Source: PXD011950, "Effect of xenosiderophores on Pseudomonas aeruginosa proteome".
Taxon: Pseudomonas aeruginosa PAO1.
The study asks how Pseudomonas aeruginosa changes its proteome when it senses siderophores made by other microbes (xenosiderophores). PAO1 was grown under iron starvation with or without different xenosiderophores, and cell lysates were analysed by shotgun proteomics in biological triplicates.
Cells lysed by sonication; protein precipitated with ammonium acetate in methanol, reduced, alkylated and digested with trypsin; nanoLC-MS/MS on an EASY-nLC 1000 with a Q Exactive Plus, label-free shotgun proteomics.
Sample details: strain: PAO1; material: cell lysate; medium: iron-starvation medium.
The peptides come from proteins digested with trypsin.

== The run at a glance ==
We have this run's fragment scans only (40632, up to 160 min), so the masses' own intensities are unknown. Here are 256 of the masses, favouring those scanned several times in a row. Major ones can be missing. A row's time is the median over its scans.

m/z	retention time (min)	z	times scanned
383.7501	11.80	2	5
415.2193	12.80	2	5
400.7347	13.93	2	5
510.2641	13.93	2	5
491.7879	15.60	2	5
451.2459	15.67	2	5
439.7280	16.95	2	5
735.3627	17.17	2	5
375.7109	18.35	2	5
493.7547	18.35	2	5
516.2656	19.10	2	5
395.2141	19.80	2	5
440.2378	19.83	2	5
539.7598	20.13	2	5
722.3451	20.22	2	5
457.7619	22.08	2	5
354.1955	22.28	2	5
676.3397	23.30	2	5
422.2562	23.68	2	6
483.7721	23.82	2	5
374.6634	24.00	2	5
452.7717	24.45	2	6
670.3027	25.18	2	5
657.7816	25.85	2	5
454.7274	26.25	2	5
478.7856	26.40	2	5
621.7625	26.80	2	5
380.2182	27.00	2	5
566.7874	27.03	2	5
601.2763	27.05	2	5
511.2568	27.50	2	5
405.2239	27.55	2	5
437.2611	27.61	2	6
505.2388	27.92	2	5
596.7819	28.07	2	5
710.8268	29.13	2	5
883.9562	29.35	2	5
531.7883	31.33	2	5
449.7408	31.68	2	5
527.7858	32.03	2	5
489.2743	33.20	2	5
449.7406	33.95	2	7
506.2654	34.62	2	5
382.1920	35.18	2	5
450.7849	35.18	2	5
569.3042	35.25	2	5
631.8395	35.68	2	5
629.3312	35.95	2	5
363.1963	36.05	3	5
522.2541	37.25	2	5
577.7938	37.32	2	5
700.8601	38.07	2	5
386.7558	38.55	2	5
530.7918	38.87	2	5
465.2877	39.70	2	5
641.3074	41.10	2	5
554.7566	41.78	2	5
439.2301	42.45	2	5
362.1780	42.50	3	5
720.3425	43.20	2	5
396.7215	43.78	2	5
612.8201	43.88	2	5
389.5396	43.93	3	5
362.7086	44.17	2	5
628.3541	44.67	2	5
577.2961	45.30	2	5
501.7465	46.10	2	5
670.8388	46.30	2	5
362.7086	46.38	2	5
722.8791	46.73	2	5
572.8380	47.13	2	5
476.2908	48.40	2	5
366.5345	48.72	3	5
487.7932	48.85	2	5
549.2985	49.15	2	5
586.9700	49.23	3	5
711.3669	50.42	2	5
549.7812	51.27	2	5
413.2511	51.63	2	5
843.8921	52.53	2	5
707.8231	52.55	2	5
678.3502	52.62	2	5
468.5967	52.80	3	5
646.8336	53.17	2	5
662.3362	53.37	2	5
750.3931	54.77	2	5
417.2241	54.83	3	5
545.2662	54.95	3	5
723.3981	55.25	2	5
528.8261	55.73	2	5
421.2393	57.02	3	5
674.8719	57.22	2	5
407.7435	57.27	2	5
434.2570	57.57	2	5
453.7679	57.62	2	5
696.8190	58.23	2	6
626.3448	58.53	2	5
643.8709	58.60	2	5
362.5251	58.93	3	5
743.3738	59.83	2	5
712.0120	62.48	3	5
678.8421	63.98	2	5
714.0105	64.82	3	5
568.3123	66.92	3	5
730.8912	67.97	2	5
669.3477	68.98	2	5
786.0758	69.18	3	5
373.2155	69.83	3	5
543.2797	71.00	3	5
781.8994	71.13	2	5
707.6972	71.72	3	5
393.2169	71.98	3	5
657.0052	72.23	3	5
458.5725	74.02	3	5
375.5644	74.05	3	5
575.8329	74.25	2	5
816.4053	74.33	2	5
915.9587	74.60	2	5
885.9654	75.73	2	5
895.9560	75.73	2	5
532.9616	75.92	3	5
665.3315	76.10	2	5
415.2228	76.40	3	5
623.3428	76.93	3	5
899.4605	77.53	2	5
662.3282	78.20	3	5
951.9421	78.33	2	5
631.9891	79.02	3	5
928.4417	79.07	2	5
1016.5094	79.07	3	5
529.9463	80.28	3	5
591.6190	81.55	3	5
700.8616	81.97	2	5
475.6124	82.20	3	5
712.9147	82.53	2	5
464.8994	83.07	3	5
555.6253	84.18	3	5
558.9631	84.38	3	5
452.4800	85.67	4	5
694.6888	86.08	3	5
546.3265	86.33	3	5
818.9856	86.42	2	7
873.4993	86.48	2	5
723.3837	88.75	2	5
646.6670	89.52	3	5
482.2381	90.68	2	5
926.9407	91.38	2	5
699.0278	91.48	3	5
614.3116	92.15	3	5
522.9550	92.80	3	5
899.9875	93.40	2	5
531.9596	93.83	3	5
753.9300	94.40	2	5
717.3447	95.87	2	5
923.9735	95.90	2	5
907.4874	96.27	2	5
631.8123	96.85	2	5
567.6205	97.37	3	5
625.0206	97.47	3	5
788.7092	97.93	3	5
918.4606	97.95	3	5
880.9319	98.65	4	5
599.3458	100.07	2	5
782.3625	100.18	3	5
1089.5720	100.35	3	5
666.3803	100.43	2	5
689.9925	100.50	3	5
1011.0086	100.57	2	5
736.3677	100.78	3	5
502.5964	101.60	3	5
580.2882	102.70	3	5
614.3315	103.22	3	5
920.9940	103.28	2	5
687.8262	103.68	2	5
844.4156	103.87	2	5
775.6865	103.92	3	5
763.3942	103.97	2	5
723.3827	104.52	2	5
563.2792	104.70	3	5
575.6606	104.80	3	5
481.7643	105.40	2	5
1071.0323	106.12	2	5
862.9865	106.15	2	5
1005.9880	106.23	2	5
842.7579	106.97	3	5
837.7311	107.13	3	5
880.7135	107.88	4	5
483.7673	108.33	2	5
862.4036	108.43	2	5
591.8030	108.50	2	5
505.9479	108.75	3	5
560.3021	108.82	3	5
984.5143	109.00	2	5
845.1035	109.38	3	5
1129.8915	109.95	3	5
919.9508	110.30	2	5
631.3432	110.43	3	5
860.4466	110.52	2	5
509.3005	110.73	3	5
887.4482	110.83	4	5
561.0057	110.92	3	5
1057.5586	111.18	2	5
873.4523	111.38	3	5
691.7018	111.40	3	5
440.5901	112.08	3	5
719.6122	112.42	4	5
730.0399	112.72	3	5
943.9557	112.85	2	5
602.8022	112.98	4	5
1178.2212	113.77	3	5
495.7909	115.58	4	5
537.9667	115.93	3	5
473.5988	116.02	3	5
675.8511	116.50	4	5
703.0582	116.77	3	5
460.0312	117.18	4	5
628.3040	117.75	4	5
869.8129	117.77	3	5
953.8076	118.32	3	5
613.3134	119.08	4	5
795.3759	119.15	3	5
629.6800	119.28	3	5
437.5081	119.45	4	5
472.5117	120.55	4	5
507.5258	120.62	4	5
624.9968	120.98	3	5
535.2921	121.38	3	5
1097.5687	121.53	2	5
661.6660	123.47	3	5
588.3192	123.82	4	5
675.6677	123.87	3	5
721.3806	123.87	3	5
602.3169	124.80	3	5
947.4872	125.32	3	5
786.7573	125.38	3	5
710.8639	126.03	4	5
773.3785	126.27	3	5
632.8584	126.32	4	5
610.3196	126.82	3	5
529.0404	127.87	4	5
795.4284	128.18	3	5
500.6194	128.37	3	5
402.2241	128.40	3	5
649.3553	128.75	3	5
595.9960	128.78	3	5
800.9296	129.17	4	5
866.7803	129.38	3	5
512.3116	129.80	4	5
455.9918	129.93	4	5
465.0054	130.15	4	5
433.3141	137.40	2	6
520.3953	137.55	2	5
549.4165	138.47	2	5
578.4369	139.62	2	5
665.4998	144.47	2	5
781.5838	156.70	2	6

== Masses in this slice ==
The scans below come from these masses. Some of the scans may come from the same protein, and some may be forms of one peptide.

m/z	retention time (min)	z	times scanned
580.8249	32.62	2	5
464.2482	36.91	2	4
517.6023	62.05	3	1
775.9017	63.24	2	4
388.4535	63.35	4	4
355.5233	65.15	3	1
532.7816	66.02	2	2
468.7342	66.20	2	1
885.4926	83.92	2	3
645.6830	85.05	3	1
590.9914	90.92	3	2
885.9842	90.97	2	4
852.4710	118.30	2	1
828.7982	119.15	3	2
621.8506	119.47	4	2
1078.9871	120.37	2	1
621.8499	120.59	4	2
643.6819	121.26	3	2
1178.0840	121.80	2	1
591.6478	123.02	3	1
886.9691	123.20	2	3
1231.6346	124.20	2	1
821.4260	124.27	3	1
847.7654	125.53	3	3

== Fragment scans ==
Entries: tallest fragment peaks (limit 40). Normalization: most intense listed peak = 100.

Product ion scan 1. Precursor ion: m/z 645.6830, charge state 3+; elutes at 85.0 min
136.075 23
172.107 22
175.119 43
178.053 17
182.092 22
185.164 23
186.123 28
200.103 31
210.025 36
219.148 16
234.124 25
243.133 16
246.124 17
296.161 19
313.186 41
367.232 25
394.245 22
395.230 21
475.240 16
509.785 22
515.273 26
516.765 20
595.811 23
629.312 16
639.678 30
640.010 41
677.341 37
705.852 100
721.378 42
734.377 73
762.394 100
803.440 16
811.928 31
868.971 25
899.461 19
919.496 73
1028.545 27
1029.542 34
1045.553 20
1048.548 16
Call: QALVIGYGDVGKGSSQSLR - 99%
From: Adenosylhomocysteinase (ahcY, Q9I685)
Peak annotations:
  136.08 immonium Y
  172.11 a2
  175.12 y1
  182.09 b2-H2O
  186.12 int GK
  200.10 b2
  296.16 b3-NH3
  313.19 b3
  394.25 b4-H2O
  395.23 b4-NH3
  509.79 y10 2+
  595.81 y12 2+
  639.68 parent-H2O 3+
  640.01 parent-NH3 3+
  677.34 y13 2+
  705.85 y14 2+
  734.38 y7
  762.39 y15 2+
  811.93 y16 2+
  899.46 b9-H2O
  919.50 y9

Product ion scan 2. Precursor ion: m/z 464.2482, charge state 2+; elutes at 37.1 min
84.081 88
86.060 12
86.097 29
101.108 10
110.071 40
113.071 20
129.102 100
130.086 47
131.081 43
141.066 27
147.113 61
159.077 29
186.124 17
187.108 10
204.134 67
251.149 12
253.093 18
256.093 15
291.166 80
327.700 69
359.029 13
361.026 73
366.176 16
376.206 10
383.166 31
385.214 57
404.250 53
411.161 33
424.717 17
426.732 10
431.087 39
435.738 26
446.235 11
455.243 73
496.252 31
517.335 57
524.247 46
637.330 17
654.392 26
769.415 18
Call: GTDHLLSGK - 99%
From: Adenosylhomocysteinase (ahcY, Q9I685)
Peak annotations:
  84.08 immonium K-NH3
  86.10 immonium L/I
  101.11 immonium K
  110.07 immonium H
  129.10 y1-H2O
  130.09 y1-NH3
  131.08 a2
  141.07 b2-H2O
  147.11 y1
  159.08 b2
  186.12 y2-H2O
  187.11 y2-NH3
  204.13 y2
  251.15 int HL
  253.09 int DH
  256.09 b3-H2O
  291.17 y3
  327.70 y6 2+
  366.18 int DHL
  376.21 y7-H2O 2+
  383.17 a4
  385.21 y7 2+
  404.25 y4
  411.16 b4
  426.73 y8-H2O 2+
  435.74 y8 2+
  455.24 parent-H2O 2+
  496.25 a5
  517.34 y5
  524.25 b5
  637.33 b6
  654.39 y6
  769.42 y7

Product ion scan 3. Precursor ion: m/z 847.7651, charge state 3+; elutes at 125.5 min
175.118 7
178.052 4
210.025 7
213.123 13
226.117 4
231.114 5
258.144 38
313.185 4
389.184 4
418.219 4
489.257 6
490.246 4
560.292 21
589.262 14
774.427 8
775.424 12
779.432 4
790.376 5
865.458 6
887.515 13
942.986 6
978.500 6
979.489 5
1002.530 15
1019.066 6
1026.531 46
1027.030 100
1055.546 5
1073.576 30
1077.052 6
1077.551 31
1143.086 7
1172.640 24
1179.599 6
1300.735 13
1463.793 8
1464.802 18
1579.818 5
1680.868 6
Call: SAVMTPAGFTDYKVADITLAAWGR - 99%
From: Adenosylhomocysteinase (ahcY, Q9I685)
Peak annotations:
  175.12 y1
  226.12 int PAG
  231.11 int VM
  258.14 b3
  389.18 b4
  418.22 y3
  489.26 y4
  560.29 y5
  589.26 int PAGFTD
  774.43 y7
  887.52 y8
  1002.53 y9
  1026.53 y19 2+
  1027.03 b20 2+
  1055.55 y10-H2O
  1073.58 y10
  1077.05 y20 2+
  1172.64 y11
  1300.74 y12
  1463.79 y13

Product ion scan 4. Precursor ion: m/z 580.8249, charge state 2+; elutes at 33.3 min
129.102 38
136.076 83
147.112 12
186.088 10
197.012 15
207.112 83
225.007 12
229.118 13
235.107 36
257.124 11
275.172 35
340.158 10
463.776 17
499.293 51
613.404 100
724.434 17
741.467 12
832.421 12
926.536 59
Call: YAGQQPLKGAK - 99%
From: Adenosylhomocysteinase (ahcY, Q9I685)
Peak annotations:
  129.10 y1-H2O
  136.08 immonium Y
  147.11 y1
  186.09 int GQ
  207.11 a2
  235.11 b2
  257.12 int QQ
  275.17 y3
  463.78 y9 2+
  499.29 y10 2+
  613.40 y6
  724.43 y7-NH3
  741.47 y7
  926.54 y9

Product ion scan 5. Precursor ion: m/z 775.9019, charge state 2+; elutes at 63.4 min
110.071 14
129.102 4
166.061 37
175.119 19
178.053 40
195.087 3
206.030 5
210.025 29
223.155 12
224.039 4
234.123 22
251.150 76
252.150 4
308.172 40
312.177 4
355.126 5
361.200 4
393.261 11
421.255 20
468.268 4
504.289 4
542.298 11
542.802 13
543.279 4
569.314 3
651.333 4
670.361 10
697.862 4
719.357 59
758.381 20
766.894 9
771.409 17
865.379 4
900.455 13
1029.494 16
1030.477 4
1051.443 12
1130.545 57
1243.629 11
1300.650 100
Call: IHGITEETTTGVHR - 99%
From: Adenosylhomocysteinase (ahcY, Q9I685)
Peak annotations:
  110.07 immonium H
  175.12 y1
  195.09 int HG
  223.16 a2
  251.15 b2
  308.17 b3
  312.18 y2
  393.26 a4
  421.26 b4
  468.27 y4
  504.29 b5-H2O
  569.31 y5
  670.36 y6
  719.36 y13 2+
  766.89 parent-H2O 2+
  771.41 y7
  900.46 y8
  1029.49 y9
  1130.55 y10
  1243.63 y11
  1300.65 y12

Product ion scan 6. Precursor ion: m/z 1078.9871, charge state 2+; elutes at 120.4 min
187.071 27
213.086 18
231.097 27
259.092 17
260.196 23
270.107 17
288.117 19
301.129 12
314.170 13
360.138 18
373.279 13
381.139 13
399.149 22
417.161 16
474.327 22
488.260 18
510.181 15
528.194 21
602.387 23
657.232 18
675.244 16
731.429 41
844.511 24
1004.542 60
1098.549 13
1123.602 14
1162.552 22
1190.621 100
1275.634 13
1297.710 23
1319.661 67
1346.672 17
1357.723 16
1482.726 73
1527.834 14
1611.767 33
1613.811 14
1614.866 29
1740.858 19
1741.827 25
Call: GETEEEYEWC(+57.02)IEQTILK - 99%
From: Adenosylhomocysteinase (ahcY, Q9I685)
Peak annotations:
  187.07 b2
  213.09 int ET-H2O
  231.10 int ET
  259.09 int EE
  260.20 y2
  270.11 b3-H2O
  288.12 b3
  360.14 int ETE
  373.28 y3
  399.15 b4-H2O
  417.16 b4
  474.33 y4
  528.19 b5-H2O
  602.39 y5
  657.23 b6-H2O
  675.24 b6
  731.43 y6
  844.51 y7
  1004.54 y8
  1190.62 y9
  1319.66 y10
  1482.73 y11
  1611.77 y12

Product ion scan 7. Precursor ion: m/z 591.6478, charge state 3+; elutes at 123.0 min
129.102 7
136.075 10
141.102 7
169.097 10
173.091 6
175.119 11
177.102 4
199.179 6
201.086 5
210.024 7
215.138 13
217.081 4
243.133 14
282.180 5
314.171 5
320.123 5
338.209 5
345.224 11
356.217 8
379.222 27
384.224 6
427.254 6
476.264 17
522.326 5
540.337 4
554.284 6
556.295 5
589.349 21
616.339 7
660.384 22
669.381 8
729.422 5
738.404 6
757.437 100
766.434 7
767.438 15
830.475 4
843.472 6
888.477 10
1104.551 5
Call: ELIIAESEMPALMGLR - 99%
From: Adenosylhomocysteinase (ahcY, Q9I685)
Peak annotations:
  141.10 int PA-CO
  169.10 int PA
  173.09 int AE-CO
  175.12 y1
  201.09 int AE
  215.14 a2
  217.08 int ES
  243.13 b2
  282.18 int PAL
  314.17 int IAE
  338.21 b3-H2O
  345.22 y3
  356.22 b3
  379.22 y7 2+
  427.25 int IIAE
  476.26 y4
  522.33 b5-H2O
  540.34 b5
  589.35 y5
  660.38 y6
  669.38 b6
  738.40 b7-H2O
  757.44 y7
  888.48 y8
  1104.55 y10

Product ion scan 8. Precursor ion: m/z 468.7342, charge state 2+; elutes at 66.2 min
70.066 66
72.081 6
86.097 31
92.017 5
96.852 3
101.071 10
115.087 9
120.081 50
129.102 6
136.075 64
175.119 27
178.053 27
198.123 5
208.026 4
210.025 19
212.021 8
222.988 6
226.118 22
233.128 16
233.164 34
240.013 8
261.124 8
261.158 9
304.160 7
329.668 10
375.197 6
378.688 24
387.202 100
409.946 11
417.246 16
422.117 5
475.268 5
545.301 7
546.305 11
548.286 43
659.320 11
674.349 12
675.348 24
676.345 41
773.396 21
Call: YPQMLER - 99%
From: Adenosylhomocysteinase (ahcY, Q9I685)
Peak annotations:
  70.07 immonium P
  86.10 immonium L/I
  101.07 immonium Q
  136.08 immonium Y
  175.12 y1
  198.12 int PQ-CO
  226.12 int PQ
  233.13 a2
  261.12 b2
  304.16 y2
  329.67 y5-H2O 2+
  378.69 y6-NH3 2+
  387.20 y6 2+
  417.25 y3
  548.29 y4
  659.32 y5-NH3
  676.35 y5
  773.40 y6

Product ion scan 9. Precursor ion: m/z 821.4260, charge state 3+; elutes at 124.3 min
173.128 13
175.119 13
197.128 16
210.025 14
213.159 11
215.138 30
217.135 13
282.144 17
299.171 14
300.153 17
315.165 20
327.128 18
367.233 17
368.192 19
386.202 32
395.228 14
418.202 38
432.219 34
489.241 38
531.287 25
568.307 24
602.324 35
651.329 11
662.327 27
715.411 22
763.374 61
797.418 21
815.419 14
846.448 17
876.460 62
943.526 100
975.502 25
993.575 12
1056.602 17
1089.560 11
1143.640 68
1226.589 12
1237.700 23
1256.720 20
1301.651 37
Call: EIGLFTTAINTPDNVLTMVGNNK - 90%
From: Small-conductance mechanosensitive channel (PA4925, Q9HUN9)
Peak annotations:
  215.14 a2
  282.14 b3-H2O
  299.17 int AIN
  300.15 b3
  327.13 int PDN
  395.23 b4-H2O
  432.22 y4
  531.29 y5
  651.33 y12 2+
  662.33 y6
  763.37 y7
  815.42 y15 2+
  876.46 y8
  1089.56 y10
  1301.65 y12

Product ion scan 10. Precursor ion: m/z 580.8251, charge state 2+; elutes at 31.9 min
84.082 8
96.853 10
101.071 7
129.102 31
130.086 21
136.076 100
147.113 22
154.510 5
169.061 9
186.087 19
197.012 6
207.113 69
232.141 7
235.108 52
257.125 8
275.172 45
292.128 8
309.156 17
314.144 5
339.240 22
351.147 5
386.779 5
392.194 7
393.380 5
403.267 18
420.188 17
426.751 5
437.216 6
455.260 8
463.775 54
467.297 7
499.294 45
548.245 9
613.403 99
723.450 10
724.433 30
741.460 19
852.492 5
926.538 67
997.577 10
Same precursor as scan 4. Recurring here: scan 4's b2, y1, y3, y6, y7, y9, y9 2+ and y10 2+.
Call: YAGQQPLKGAK - 99%
From: Adenosylhomocysteinase (ahcY, Q9I685)
Peak annotations:
  84.08 immonium K-NH3
  101.07 immonium Q
  129.10 y1-H2O
  130.09 y1-NH3
  136.08 immonium Y
  147.11 y1
  186.09 int GQ
  207.11 a2
  235.11 b2
  257.13 int QQ
  275.17 y3
  292.13 b3
  314.14 int GQQ
  339.24 int PLK
  392.19 a4
  403.27 y4
  420.19 b4
  426.75 y8-NH3 2+
  455.26 y9-NH3 2+
  463.78 y9 2+
  467.30 int QPLK
  499.29 y10 2+
  548.25 b5
  613.40 y6
  724.43 y7-NH3
  741.46 y7
  852.49 y8-NH3
  926.54 y9
  997.58 y10

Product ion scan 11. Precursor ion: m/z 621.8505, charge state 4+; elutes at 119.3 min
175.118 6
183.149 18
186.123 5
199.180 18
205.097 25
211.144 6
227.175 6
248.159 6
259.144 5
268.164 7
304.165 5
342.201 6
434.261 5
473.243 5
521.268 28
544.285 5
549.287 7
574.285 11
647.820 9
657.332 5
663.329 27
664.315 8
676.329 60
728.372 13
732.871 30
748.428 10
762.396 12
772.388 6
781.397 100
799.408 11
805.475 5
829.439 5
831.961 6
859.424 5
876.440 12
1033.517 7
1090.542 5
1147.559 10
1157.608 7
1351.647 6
Call: LLDMLKN(+0.98)GTLKVPAINVNDSVTK - 90%
From: Adenosylhomocysteinase (ahcY, Q9I685)
Peak annotations:
  199.18 a2
  227.18 b2
  248.16 y2
  268.16 int VPA
  342.20 b3
  434.26 y4
  473.24 b4
  549.29 y5
  663.33 y6
  748.43 b14 2+
  762.40 y7
  829.44 b7
  876.44 y8
  1157.61 y11

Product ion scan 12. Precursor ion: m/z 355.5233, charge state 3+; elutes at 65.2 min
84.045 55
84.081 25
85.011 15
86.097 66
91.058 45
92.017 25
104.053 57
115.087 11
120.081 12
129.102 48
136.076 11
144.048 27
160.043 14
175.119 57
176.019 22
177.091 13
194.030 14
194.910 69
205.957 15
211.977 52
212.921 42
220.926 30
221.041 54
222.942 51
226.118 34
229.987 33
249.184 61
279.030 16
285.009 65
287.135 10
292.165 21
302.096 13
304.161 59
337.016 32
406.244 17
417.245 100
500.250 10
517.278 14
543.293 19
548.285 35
Relative to scan 8, the neutral mass is about 128.09 Da heavier. Shared peaks include that scan's y1, y2, y3 and y4.
Call: KYPQMLER - 99%
From: Adenosylhomocysteinase (ahcY, Q9I685)
Peak annotations:
  84.05 immonium E-H2O
  84.08 immonium K-NH3
  86.10 immonium L/I
  104.05 immonium M
  136.08 immonium Y
  175.12 y1
  226.12 y5 3+
  287.14 y2-NH3
  292.17 b2
  304.16 y2
  417.25 y3
  500.25 b4-NH3
  517.28 b4
  548.29 y4

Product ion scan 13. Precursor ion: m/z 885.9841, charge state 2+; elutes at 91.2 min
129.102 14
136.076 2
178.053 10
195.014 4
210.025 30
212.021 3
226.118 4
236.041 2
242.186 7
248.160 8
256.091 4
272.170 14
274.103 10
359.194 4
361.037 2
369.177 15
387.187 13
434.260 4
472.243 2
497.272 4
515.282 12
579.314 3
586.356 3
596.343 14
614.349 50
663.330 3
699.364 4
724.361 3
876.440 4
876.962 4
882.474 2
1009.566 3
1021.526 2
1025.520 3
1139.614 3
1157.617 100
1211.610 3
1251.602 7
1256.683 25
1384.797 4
Against scan 11, this peptide measures about 713.42 Da lighter. Recurring here: scan 11's y2, y4, y6, y8 and y11.
Call: N(+0.98)GTLKVPAINVNDSVTK - 98%
From: Adenosylhomocysteinase (ahcY, Q9I685)
Peak annotations:
  129.10 y1-H2O
  242.19 int LK
  248.16 y2
  256.09 b3-H2O
  274.10 b3
  359.19 a4
  369.18 b4-H2O
  387.19 b4
  434.26 y4
  497.27 b5-H2O
  515.28 b5
  579.31 y11 2+
  586.36 a6
  596.34 b6-H2O
  614.35 b6
  663.33 y6
  876.44 y8
  1009.57 b10
  1139.61 y11-H2O
  1157.62 y11
  1256.68 y12

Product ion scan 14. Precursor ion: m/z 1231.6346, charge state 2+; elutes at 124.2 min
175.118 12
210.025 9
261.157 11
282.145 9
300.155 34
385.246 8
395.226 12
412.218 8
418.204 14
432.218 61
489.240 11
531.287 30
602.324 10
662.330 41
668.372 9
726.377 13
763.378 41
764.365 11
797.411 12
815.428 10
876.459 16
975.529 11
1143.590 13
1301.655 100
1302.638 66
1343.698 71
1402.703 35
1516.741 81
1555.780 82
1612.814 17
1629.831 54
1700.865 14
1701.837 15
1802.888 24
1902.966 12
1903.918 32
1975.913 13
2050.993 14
Same neutral mass as scan 9, in a different charge state and at about the same time. The peaks in common include that scan's b3, y4, y5, y6, y7, y8, y12 and y15 2+.
Call: EIGLFTTAINTPDNVLTMVGNNK - 99%
From: Small-conductance mechanosensitive channel (PA4925, Q9HUN9)
Peak annotations:
  261.16 y2
  282.15 b3-H2O
  300.16 b3
  395.23 b4-H2O
  432.22 y4
  531.29 y5
  662.33 y6
  763.38 y7
  815.43 y15 2+
  876.46 y8
  975.53 y9
  1301.66 y12
  1402.70 y13
  1516.74 y14
  1612.81 y15-NH3
  1629.83 y15
  1700.87 y16
  1902.97 y18

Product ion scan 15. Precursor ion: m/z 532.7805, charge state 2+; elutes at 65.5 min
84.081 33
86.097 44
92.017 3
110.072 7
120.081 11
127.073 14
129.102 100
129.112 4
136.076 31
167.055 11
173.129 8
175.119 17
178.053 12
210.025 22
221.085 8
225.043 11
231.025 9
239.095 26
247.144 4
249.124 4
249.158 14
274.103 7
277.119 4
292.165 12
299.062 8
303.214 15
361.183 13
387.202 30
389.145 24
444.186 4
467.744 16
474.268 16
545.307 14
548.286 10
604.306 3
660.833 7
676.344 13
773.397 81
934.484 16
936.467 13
Same neutral mass as scan 12, at another charge and at about the same time. Shared peaks include that scan's b2, y1 and y4.
Call: KYPQMLER - 99%
From: Adenosylhomocysteinase (ahcY, Q9I685)
Peak annotations:
  84.08 immonium K-NH3
  86.10 immonium L/I
  129.11 immonium R
  136.08 immonium Y
  175.12 y1
  292.17 b2
  387.20 y6 2+
  548.29 y4
  676.34 y5
  773.40 y6
  936.47 y7

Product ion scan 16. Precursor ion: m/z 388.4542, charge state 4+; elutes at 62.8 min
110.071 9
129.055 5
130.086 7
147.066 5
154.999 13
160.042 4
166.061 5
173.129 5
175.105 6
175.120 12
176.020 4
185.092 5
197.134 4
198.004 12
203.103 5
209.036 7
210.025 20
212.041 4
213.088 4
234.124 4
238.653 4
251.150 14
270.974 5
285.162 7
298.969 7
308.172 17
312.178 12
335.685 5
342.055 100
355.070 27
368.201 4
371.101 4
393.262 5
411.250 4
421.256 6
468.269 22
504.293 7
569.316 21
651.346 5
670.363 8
Same neutral mass as scan 5, at another charge. The peaks in common include that scan's b2, b3, b4, y1, y2, y4, y5 and y6.
Call: IHGITEETTTGVHR - 99%
From: Adenosylhomocysteinase (ahcY, Q9I685)
Peak annotations:
  110.07 immonium H
  175.12 y1
  251.15 b2
  285.16 y5 2+
  308.17 b3
  312.18 y2
  335.69 y6 2+
  393.26 a4
  411.25 y3
  421.26 b4
  468.27 y4
  504.29 b5-H2O
  569.32 y5
  651.35 b6
  670.36 y6

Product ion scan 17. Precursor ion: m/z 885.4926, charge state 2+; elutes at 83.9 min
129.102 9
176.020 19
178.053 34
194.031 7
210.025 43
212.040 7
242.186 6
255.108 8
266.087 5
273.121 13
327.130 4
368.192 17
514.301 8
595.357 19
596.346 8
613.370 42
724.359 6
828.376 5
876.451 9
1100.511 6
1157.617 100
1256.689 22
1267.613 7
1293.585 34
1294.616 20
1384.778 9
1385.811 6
Relative to scan 13, this peptide measures about 0.98 Da lighter. Shared peaks include that scan's y8, y11 and y12. Moved by the same mass: that scan's b3 to 273.12, b5 to 514.30, b6 to 613.37.
Call: NGTLKVPAINVNDSVTK - 90%
From: Adenosylhomocysteinase (ahcY, Q9I685)
Peak annotations:
  129.10 y1-H2O
  242.19 int LK
  255.11 b3-H2O
  273.12 b3
  368.19 b4-H2O
  514.30 b5
  595.36 b6-H2O
  596.35 b6-NH3
  613.37 b6
  876.45 y8
  1157.62 y11
  1256.69 y12
  1384.78 y13

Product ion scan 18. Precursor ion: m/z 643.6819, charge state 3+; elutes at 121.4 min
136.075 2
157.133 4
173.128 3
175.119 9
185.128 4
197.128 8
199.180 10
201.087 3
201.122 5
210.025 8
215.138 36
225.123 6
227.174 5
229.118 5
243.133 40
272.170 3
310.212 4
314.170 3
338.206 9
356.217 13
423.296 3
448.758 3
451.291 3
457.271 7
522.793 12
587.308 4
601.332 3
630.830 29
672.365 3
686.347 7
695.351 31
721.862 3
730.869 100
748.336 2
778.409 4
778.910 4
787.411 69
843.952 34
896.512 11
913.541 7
Relative to scan 7, this peptide measures about 156.10 Da heavier. Recurring here: scan 7's b2, b3 and y1. Moved by the same mass, divided by the ion's charge: that scan's y7 to 913.54 (y8 here), y7 2+ to 457.27 (y8 2+ here).
Call: ELIIAESEMPALMGLRR - 99%
From: Adenosylhomocysteinase (ahcY, Q9I685)
Peak annotations:
  157.13 int IA-CO
  175.12 y1
  185.13 int IA
  199.18 int LI-CO
  201.09 int AE
  215.14 a2
  225.12 b2-H2O
  227.17 int LI
  243.13 b2
  314.17 int IAE
  338.21 b3-H2O
  356.22 b3
  448.76 y8-NH3 2+
  451.29 b4-H2O
  457.27 y8 2+
  522.79 y9 2+
  587.31 y10 2+
  630.83 y11 2+
  686.35 y12-H2O 2+
  695.35 y12 2+
  721.86 y13-H2O 2+
  730.87 y13 2+
  778.41 y14-H2O 2+
  778.91 y14-H2O 2+ isotope
  787.41 y14 2+
  843.95 y15 2+
  896.51 y8-NH3
  913.54 y8

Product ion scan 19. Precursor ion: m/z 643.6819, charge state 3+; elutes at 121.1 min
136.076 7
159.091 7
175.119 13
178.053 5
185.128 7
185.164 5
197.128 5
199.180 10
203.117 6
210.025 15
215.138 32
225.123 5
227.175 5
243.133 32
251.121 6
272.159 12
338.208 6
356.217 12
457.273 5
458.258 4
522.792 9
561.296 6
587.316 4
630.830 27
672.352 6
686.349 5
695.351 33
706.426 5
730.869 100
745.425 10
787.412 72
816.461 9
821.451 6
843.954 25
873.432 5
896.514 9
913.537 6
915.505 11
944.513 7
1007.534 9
Same precursor as scan 18 and at about the same time. Shared peaks include scan 18's y8 2+, y9 2+, y10 2+, y11 2+, y12 2+, y13 2+, y14 2+ and y15 2+.
Call: ELIIAESEMPALMGLRR - 99%
From: Adenosylhomocysteinase (ahcY, Q9I685)
Peak annotations:
  175.12 y1
  185.13 int IA
  199.18 int LI-CO
  215.14 a2
  225.12 b2-H2O
  227.18 int LI
  243.13 b2
  338.21 b3-H2O
  356.22 b3
  457.27 y8 2+
  522.79 y9 2+
  587.32 y10 2+
  630.83 y11 2+
  686.35 y12-H2O 2+
  695.35 y12 2+
  730.87 y13 2+
  787.41 y14 2+
  843.95 y15 2+
  896.51 y8-NH3
  913.54 y8

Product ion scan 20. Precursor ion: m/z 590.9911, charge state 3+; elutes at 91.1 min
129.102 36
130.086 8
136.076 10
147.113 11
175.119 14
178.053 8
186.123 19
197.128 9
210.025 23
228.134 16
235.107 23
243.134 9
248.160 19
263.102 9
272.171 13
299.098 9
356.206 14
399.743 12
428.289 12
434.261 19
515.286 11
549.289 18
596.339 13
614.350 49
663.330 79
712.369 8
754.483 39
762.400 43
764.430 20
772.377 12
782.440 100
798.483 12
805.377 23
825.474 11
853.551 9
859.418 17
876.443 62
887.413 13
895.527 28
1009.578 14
The same neutral mass as scan 13, in a different charge state and at about the same time. Shared peaks include scan 13's b5, b6, b10, y2, y4, y6 and y8.
Call: N(+0.98)GTLKVPAINVNDSVTK - 98%
From: Adenosylhomocysteinase (ahcY, Q9I685)
Peak annotations:
  129.10 y1-H2O
  130.09 y1-NH3
  147.11 y1
  197.13 int VP
  228.13 int IN
  248.16 y2
  356.21 b7 2+
  434.26 y4
  515.29 b5
  549.29 y5
  596.34 b6-H2O
  614.35 b6
  663.33 y6
  762.40 y7
  764.43 b8-H2O
  782.44 b8
  859.42 y8-NH3
  876.44 y8
  895.53 b9
  1009.58 b10

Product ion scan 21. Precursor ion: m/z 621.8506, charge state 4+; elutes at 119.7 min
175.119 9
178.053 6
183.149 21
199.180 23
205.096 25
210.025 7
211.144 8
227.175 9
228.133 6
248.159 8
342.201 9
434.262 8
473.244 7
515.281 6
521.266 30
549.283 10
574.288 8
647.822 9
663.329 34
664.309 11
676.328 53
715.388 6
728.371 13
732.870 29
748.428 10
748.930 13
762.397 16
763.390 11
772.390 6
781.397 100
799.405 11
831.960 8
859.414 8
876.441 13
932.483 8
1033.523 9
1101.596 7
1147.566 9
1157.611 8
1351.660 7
Same precursor as scan 11 and at about the same time. Recurring here: that scan's b14 2+, y2, y4, y5, y6, y7, y8 and y11.
Call: LLDMLKN(+0.98)GTLKVPAINVNDSVTK - 85%
From: Adenosylhomocysteinase (ahcY, Q9I685)
Peak annotations:
  199.18 a2
  227.18 b2
  248.16 y2
  342.20 b3
  434.26 y4
  473.24 b4
  549.28 y5
  663.33 y6
  748.43 b14 2+
  748.93 b14 2+ isotope
  762.40 y7
  859.41 y8-NH3
  876.44 y8
  1157.61 y11

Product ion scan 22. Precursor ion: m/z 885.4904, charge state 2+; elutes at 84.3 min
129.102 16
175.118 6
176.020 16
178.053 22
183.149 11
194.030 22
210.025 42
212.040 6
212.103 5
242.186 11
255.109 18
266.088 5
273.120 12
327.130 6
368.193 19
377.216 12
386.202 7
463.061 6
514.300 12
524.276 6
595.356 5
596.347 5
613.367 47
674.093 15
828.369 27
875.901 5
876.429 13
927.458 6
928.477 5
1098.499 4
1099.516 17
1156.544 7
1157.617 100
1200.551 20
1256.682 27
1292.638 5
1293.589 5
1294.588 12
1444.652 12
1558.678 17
The same precursor as scan 17 and at about the same time. Recurring here: scan 17's b3, b5, b6, y11 and y12.
Call: NGTLKVPAINVNDSVTK - 90%
From: Adenosylhomocysteinase (ahcY, Q9I685)
Peak annotations:
  129.10 y1-H2O
  242.19 int LK
  255.11 b3-H2O
  273.12 b3
  368.19 b4-H2O
  386.20 b4
  514.30 b5
  595.36 b6-H2O
  596.35 b6-NH3
  613.37 b6
  876.43 y8
  1157.62 y11
  1256.68 y12

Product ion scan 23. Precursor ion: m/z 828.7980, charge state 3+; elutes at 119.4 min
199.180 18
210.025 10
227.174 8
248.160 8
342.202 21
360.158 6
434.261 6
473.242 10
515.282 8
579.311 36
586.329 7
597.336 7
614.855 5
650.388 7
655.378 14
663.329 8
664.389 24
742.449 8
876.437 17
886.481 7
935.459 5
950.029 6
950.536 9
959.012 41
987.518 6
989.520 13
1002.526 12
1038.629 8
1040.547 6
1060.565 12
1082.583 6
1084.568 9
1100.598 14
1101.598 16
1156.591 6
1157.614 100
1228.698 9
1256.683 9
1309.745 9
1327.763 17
The same neutral mass as scan 11, at another charge and at about the same time. The peaks in common include that scan's b2, b3, b4, y2, y4, y6, y8 and y11.
Call: LLDMLKN(+0.98)GTLKVPAINVNDSVTK - 95%
From: Adenosylhomocysteinase (ahcY, Q9I685)
Peak annotations:
  199.18 a2
  227.17 b2
  248.16 y2
  342.20 b3
  360.16 int LDM
  434.26 y4
  473.24 b4
  579.31 y11 2+
  586.33 b5
  614.86 b11 2+
  655.38 b12-H2O 2+
  663.33 y6
  664.39 b12 2+
  876.44 y8
  950.03 y18 2+
  950.54 y18 2+ isotope
  987.52 b9
  989.52 y9
  1060.57 y10
  1082.58 b10-H2O
  1100.60 b10
  1101.60 b10 isotope
  1157.61 y11
  1228.70 b11
  1256.68 y12
  1309.75 b12-H2O
  1327.76 b12

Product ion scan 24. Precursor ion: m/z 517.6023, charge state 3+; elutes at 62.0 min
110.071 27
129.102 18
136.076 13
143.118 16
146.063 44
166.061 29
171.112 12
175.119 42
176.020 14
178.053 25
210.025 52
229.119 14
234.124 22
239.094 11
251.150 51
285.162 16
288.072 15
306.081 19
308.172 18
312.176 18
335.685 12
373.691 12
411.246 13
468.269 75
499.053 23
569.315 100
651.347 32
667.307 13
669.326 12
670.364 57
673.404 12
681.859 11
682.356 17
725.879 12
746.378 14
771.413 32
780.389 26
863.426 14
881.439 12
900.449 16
Same neutral mass as scan 16, at another charge. Shared peaks include scan 16's y1, y2, y3, y4, y5, y5 2+, y6 and y6 2+.
Call: IHGITEETTTGVHR - 99%
From: Adenosylhomocysteinase (ahcY, Q9I685)
Peak annotations:
  110.07 immonium H
  143.12 int GI-CO
  171.11 int GI
  175.12 y1
  251.15 b2
  285.16 y5 2+
  308.17 b3
  312.18 y2
  335.69 y6 2+
  411.25 y3
  468.27 y4
  569.32 y5
  651.35 b6
  670.36 y6
  771.41 y7
  780.39 b7
  863.43 b8-H2O
  881.44 b8
  900.45 y8

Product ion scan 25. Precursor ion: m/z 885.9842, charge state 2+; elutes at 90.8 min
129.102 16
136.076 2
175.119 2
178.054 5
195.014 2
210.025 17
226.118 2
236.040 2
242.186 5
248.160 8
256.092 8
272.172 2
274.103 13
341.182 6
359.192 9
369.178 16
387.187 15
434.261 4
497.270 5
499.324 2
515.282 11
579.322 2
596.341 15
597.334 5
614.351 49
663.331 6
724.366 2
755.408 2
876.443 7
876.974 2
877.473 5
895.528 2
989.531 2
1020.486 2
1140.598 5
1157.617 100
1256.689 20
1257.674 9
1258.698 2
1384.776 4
Same precursor as scan 13 and at about the same time. The peaks in common include that scan's b5, b6, y2, y4, y6, y8, y11 and y12.
Call: N(+0.98)GTLKVPAINVNDSVTK - 98%
From: Adenosylhomocysteinase (ahcY, Q9I685)
Peak annotations:
  129.10 y1-H2O
  242.19 int LK
  248.16 y2
  256.09 b3-H2O
  274.10 b3
  359.19 a4
  369.18 b4-H2O
  387.19 b4
  434.26 y4
  497.27 b5-H2O
  515.28 b5
  596.34 b6-H2O
  614.35 b6
  663.33 y6
  876.44 y8
  876.97 parent-H2O 2+
  877.47 parent-NH3 2+
  895.53 b9
  989.53 y9
  1140.60 y11-NH3
  1157.62 y11
  1256.69 y12
  1384.78 y13

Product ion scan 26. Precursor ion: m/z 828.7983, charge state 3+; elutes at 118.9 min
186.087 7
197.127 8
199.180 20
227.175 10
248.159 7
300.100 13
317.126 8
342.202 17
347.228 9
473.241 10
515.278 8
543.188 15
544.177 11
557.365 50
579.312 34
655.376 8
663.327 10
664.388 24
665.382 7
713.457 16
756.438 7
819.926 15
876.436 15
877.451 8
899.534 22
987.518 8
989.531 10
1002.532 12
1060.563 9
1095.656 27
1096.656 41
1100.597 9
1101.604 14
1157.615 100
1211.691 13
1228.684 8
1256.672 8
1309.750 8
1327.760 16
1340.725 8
Same neutral mass as scan 11, in a different charge state and at about the same time. Recurring here: that scan's b2, b3, b4, y2, y6, y8 and y11.
Call: LLDMLKN(+0.98)GTLKVPAINVNDSVTK - 90%
From: Adenosylhomocysteinase (ahcY, Q9I685)
Peak annotations:
  197.13 int VP
  199.18 a2
  227.18 b2
  248.16 y2
  342.20 b3
  347.23 y3
  473.24 b4
  579.31 y11 2+
  655.38 b12-H2O 2+
  663.33 y6
  664.39 b12 2+
  876.44 y8
  987.52 b9
  989.53 y9
  1060.56 y10
  1100.60 b10
  1157.62 y11
  1228.68 b11
  1256.67 y12
  1309.75 b12-H2O
  1327.76 b12

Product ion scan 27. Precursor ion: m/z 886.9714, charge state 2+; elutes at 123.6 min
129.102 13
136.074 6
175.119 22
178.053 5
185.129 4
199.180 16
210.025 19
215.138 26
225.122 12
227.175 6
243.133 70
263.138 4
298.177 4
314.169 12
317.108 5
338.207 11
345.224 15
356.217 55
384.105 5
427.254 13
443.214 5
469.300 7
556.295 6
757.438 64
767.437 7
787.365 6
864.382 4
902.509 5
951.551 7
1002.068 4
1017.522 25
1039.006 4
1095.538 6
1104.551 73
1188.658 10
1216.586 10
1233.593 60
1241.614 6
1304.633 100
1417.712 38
Same neutral mass as scan 7, in a different charge state. Shared peaks include that scan's b2, b3, y1, y3, y7 and y10.
Call: ELIIAESEMPALMGLR - 99%
From: Adenosylhomocysteinase (ahcY, Q9I685)
Peak annotations:
  175.12 y1
  185.13 int IA
  199.18 int LI-CO
  215.14 a2
  225.12 b2-H2O
  227.18 int LI
  243.13 b2
  314.17 int IAE
  338.21 b3-H2O
  345.22 y3
  356.22 b3
  427.25 int IIAE
  469.30 b4
  757.44 y7
  1017.52 y9
  1095.54 b10-H2O
  1104.55 y10
  1233.59 y11
  1304.63 y12
  1417.71 y13

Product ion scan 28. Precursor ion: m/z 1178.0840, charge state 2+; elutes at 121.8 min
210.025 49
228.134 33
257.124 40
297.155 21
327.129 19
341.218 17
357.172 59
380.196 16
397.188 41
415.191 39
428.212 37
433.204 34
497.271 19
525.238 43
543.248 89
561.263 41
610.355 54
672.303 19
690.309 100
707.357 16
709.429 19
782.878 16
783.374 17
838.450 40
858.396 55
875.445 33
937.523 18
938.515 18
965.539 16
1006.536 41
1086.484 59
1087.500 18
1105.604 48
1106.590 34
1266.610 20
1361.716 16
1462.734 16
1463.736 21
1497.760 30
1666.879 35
Call: DALGADFPAPMPAQTVIVQQSAGA - 90%
From: Small-conductance mechanosensitive channel (PA4925, Q9HUN9)
Peak annotations:
  228.13 int VQ
  257.12 int QQ
  297.16 int PAQ
  341.22 int IVQ
  357.17 b4
  397.19 int PAPM
  415.19 y5-H2O
  428.21 b5
  433.20 y5
  497.27 int PAQTV
  525.24 b6-H2O
  543.25 b6
  561.26 y6
  610.36 int PAQTVI
  672.30 b7-H2O
  690.31 b7
  858.40 b9
  1086.48 b11
  1497.76 y15

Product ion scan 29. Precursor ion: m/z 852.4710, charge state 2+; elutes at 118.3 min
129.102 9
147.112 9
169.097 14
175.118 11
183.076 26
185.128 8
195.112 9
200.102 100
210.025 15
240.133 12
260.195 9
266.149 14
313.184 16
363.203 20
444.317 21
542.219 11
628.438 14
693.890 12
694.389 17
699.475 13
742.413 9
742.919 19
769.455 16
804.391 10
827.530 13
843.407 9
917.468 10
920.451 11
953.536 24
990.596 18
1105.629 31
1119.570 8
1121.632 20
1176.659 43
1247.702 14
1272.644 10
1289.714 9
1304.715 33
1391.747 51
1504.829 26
Call: AQLSGAADYQAAIALLK - 99%
From: Small-conductance mechanosensitive channel (PA4925, Q9HUN9)
Peak annotations:
  129.10 y1-H2O
  147.11 y1
  183.08 b2-NH3
  185.13 int AI
  200.10 b2
  260.20 y2
  313.18 b3
  444.32 y4
  628.44 y6
  699.48 y7
  827.53 y8
  990.60 y9
  1105.63 y10
  1176.66 y11
  1247.70 y12
  1304.72 y13
  1391.75 y14
  1504.83 y15

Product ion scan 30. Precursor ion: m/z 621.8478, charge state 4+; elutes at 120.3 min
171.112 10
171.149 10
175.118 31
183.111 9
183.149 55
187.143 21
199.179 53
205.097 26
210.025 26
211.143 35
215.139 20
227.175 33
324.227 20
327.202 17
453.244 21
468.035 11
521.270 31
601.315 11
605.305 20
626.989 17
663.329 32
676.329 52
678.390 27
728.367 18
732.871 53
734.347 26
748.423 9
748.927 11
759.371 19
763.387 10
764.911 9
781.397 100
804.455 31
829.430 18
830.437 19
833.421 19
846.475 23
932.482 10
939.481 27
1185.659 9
Call: VAPLLLFAEC(+57.02)GKPLEPAPKPSLH - 90%
From: UPF0149 protein PA5225 (PA5225, Q9HTW5)
Peak annotations:
  171.11 b2
  453.24 y4
  678.39 y6
  846.48 y8
  939.48 y17 2+
  1185.66 y11

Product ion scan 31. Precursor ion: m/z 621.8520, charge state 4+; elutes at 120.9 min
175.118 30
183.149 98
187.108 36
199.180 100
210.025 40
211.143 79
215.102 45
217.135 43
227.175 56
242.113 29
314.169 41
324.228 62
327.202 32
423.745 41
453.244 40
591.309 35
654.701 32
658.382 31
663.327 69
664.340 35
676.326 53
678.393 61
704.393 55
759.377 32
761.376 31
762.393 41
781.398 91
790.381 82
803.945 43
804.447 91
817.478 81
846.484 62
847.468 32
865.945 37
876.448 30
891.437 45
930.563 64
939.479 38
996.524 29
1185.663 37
The same precursor as scan 30. Shared peaks include that scan's y4, y6, y8, y11 and y17 2+.
Call: VAPLLLFAEC(+57.02)GKPLEPAPKPSLH - 90%
From: UPF0149 protein PA5225 (PA5225, Q9HTW5)
Peak annotations:
  423.75 y8 2+
  453.24 y4
  678.39 y6
  846.48 y8
  865.95 y16 2+
  939.48 y17 2+
  1185.66 y11

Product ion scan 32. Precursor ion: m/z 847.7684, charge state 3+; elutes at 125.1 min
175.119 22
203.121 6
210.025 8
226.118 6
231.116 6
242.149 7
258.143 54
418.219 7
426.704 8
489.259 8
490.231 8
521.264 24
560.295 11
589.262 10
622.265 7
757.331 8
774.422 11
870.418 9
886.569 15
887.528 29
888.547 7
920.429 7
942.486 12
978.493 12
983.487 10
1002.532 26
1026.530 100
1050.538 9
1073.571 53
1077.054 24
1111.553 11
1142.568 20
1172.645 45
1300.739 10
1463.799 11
The same precursor as scan 3 and at about the same time. The peaks in common include scan 3's y7, y9, y10, y11, y12, y13, y19 2+ and y20 2+.
Call: SAVMTPAGFTDYKVADITLAAWGR - 99%
From: Adenosylhomocysteinase (ahcY, Q9I685)
Peak annotations:
  175.12 y1
  203.12 int VM-CO
  226.12 int PAG
  231.12 int VM
  258.14 b3
  418.22 y3
  489.26 y4
  490.23 b5
  560.30 y5
  589.26 int PAGFTD
  774.42 y7
  942.49 y17 2+
  1002.53 y9
  1026.53 y19 2+
  1073.57 y10
  1077.05 y20 2+
  1142.57 y21 2+
  1172.65 y11
  1300.74 y12
  1463.80 y13

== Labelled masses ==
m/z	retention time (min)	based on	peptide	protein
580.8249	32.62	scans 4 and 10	YAGQQPLKGAK	ahcY
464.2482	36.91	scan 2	GTDHLLSGK	ahcY
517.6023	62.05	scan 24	IHGITEETTTGVHR	ahcY
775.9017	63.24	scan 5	IHGITEETTTGVHR	ahcY
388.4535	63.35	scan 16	IHGITEETTTGVHR	ahcY
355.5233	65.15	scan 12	KYPQMLER	ahcY
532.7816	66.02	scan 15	KYPQMLER	ahcY
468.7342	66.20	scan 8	YPQMLER	ahcY
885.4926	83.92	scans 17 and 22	NGTLKVPAINVNDSVTK	ahcY
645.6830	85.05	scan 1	QALVIGYGDVGKGSSQSLR	ahcY
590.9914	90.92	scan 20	N(+0.98)GTLKVPAINVNDSVTK	ahcY
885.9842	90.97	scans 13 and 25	N(+0.98)GTLKVPAINVNDSVTK	ahcY
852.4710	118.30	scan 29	AQLSGAADYQAAIALLK	Small-conductance mechanosensitive channel (Q9HUN9)
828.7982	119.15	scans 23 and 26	LLDMLKN(+0.98)GTLKVPAINVNDSVTK	ahcY
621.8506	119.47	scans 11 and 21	LLDMLKN(+0.98)GTLKVPAINVNDSVTK	ahcY
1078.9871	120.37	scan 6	GETEEEYEWC(+57.02)IEQTILK	ahcY
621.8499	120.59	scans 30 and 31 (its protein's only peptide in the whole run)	VAPLLLFAEC(+57.02)GKPLEPAPKPSLH	PA5225 (rests on one peptide)
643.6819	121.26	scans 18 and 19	ELIIAESEMPALMGLRR	ahcY
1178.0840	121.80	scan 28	DALGADFPAPMPAQTVIVQQSAGA	Small-conductance mechanosensitive channel (Q9HUN9)
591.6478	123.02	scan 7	ELIIAESEMPALMGLR	ahcY
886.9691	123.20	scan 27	ELIIAESEMPALMGLR	ahcY
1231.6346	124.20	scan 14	EIGLFTTAINTPDNVLTMVGNNK	Small-conductance mechanosensitive channel (Q9HUN9)
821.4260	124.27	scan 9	EIGLFTTAINTPDNVLTMVGNNK	Small-conductance mechanosensitive channel (Q9HUN9)
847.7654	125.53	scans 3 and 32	SAVMTPAGFTDYKVADITLAAWGR	ahcY

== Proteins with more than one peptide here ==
- Scans 1, 2, 3, 4, 5, 6, 7, 8, 10, 11, 12, 13, 15, 16, 17, 18, 19, 20, 21, 22, 23, 24, 25, 26, 27 and 32: 12 peptides of Adenosylhomocysteinase (ahcY, Q9I685). These scans cover residues 2-25, 27-43, 45-55, 110-126, 150-194 and 214-241 of its 469 residues.
- Scans 9, 14, 28 and 29: 3 peptides of Small-conductance mechanosensitive channel (PA4925, Q9HUN9). These scans cover residues 148-170, 191-207 and 260-283 of its 283 residues.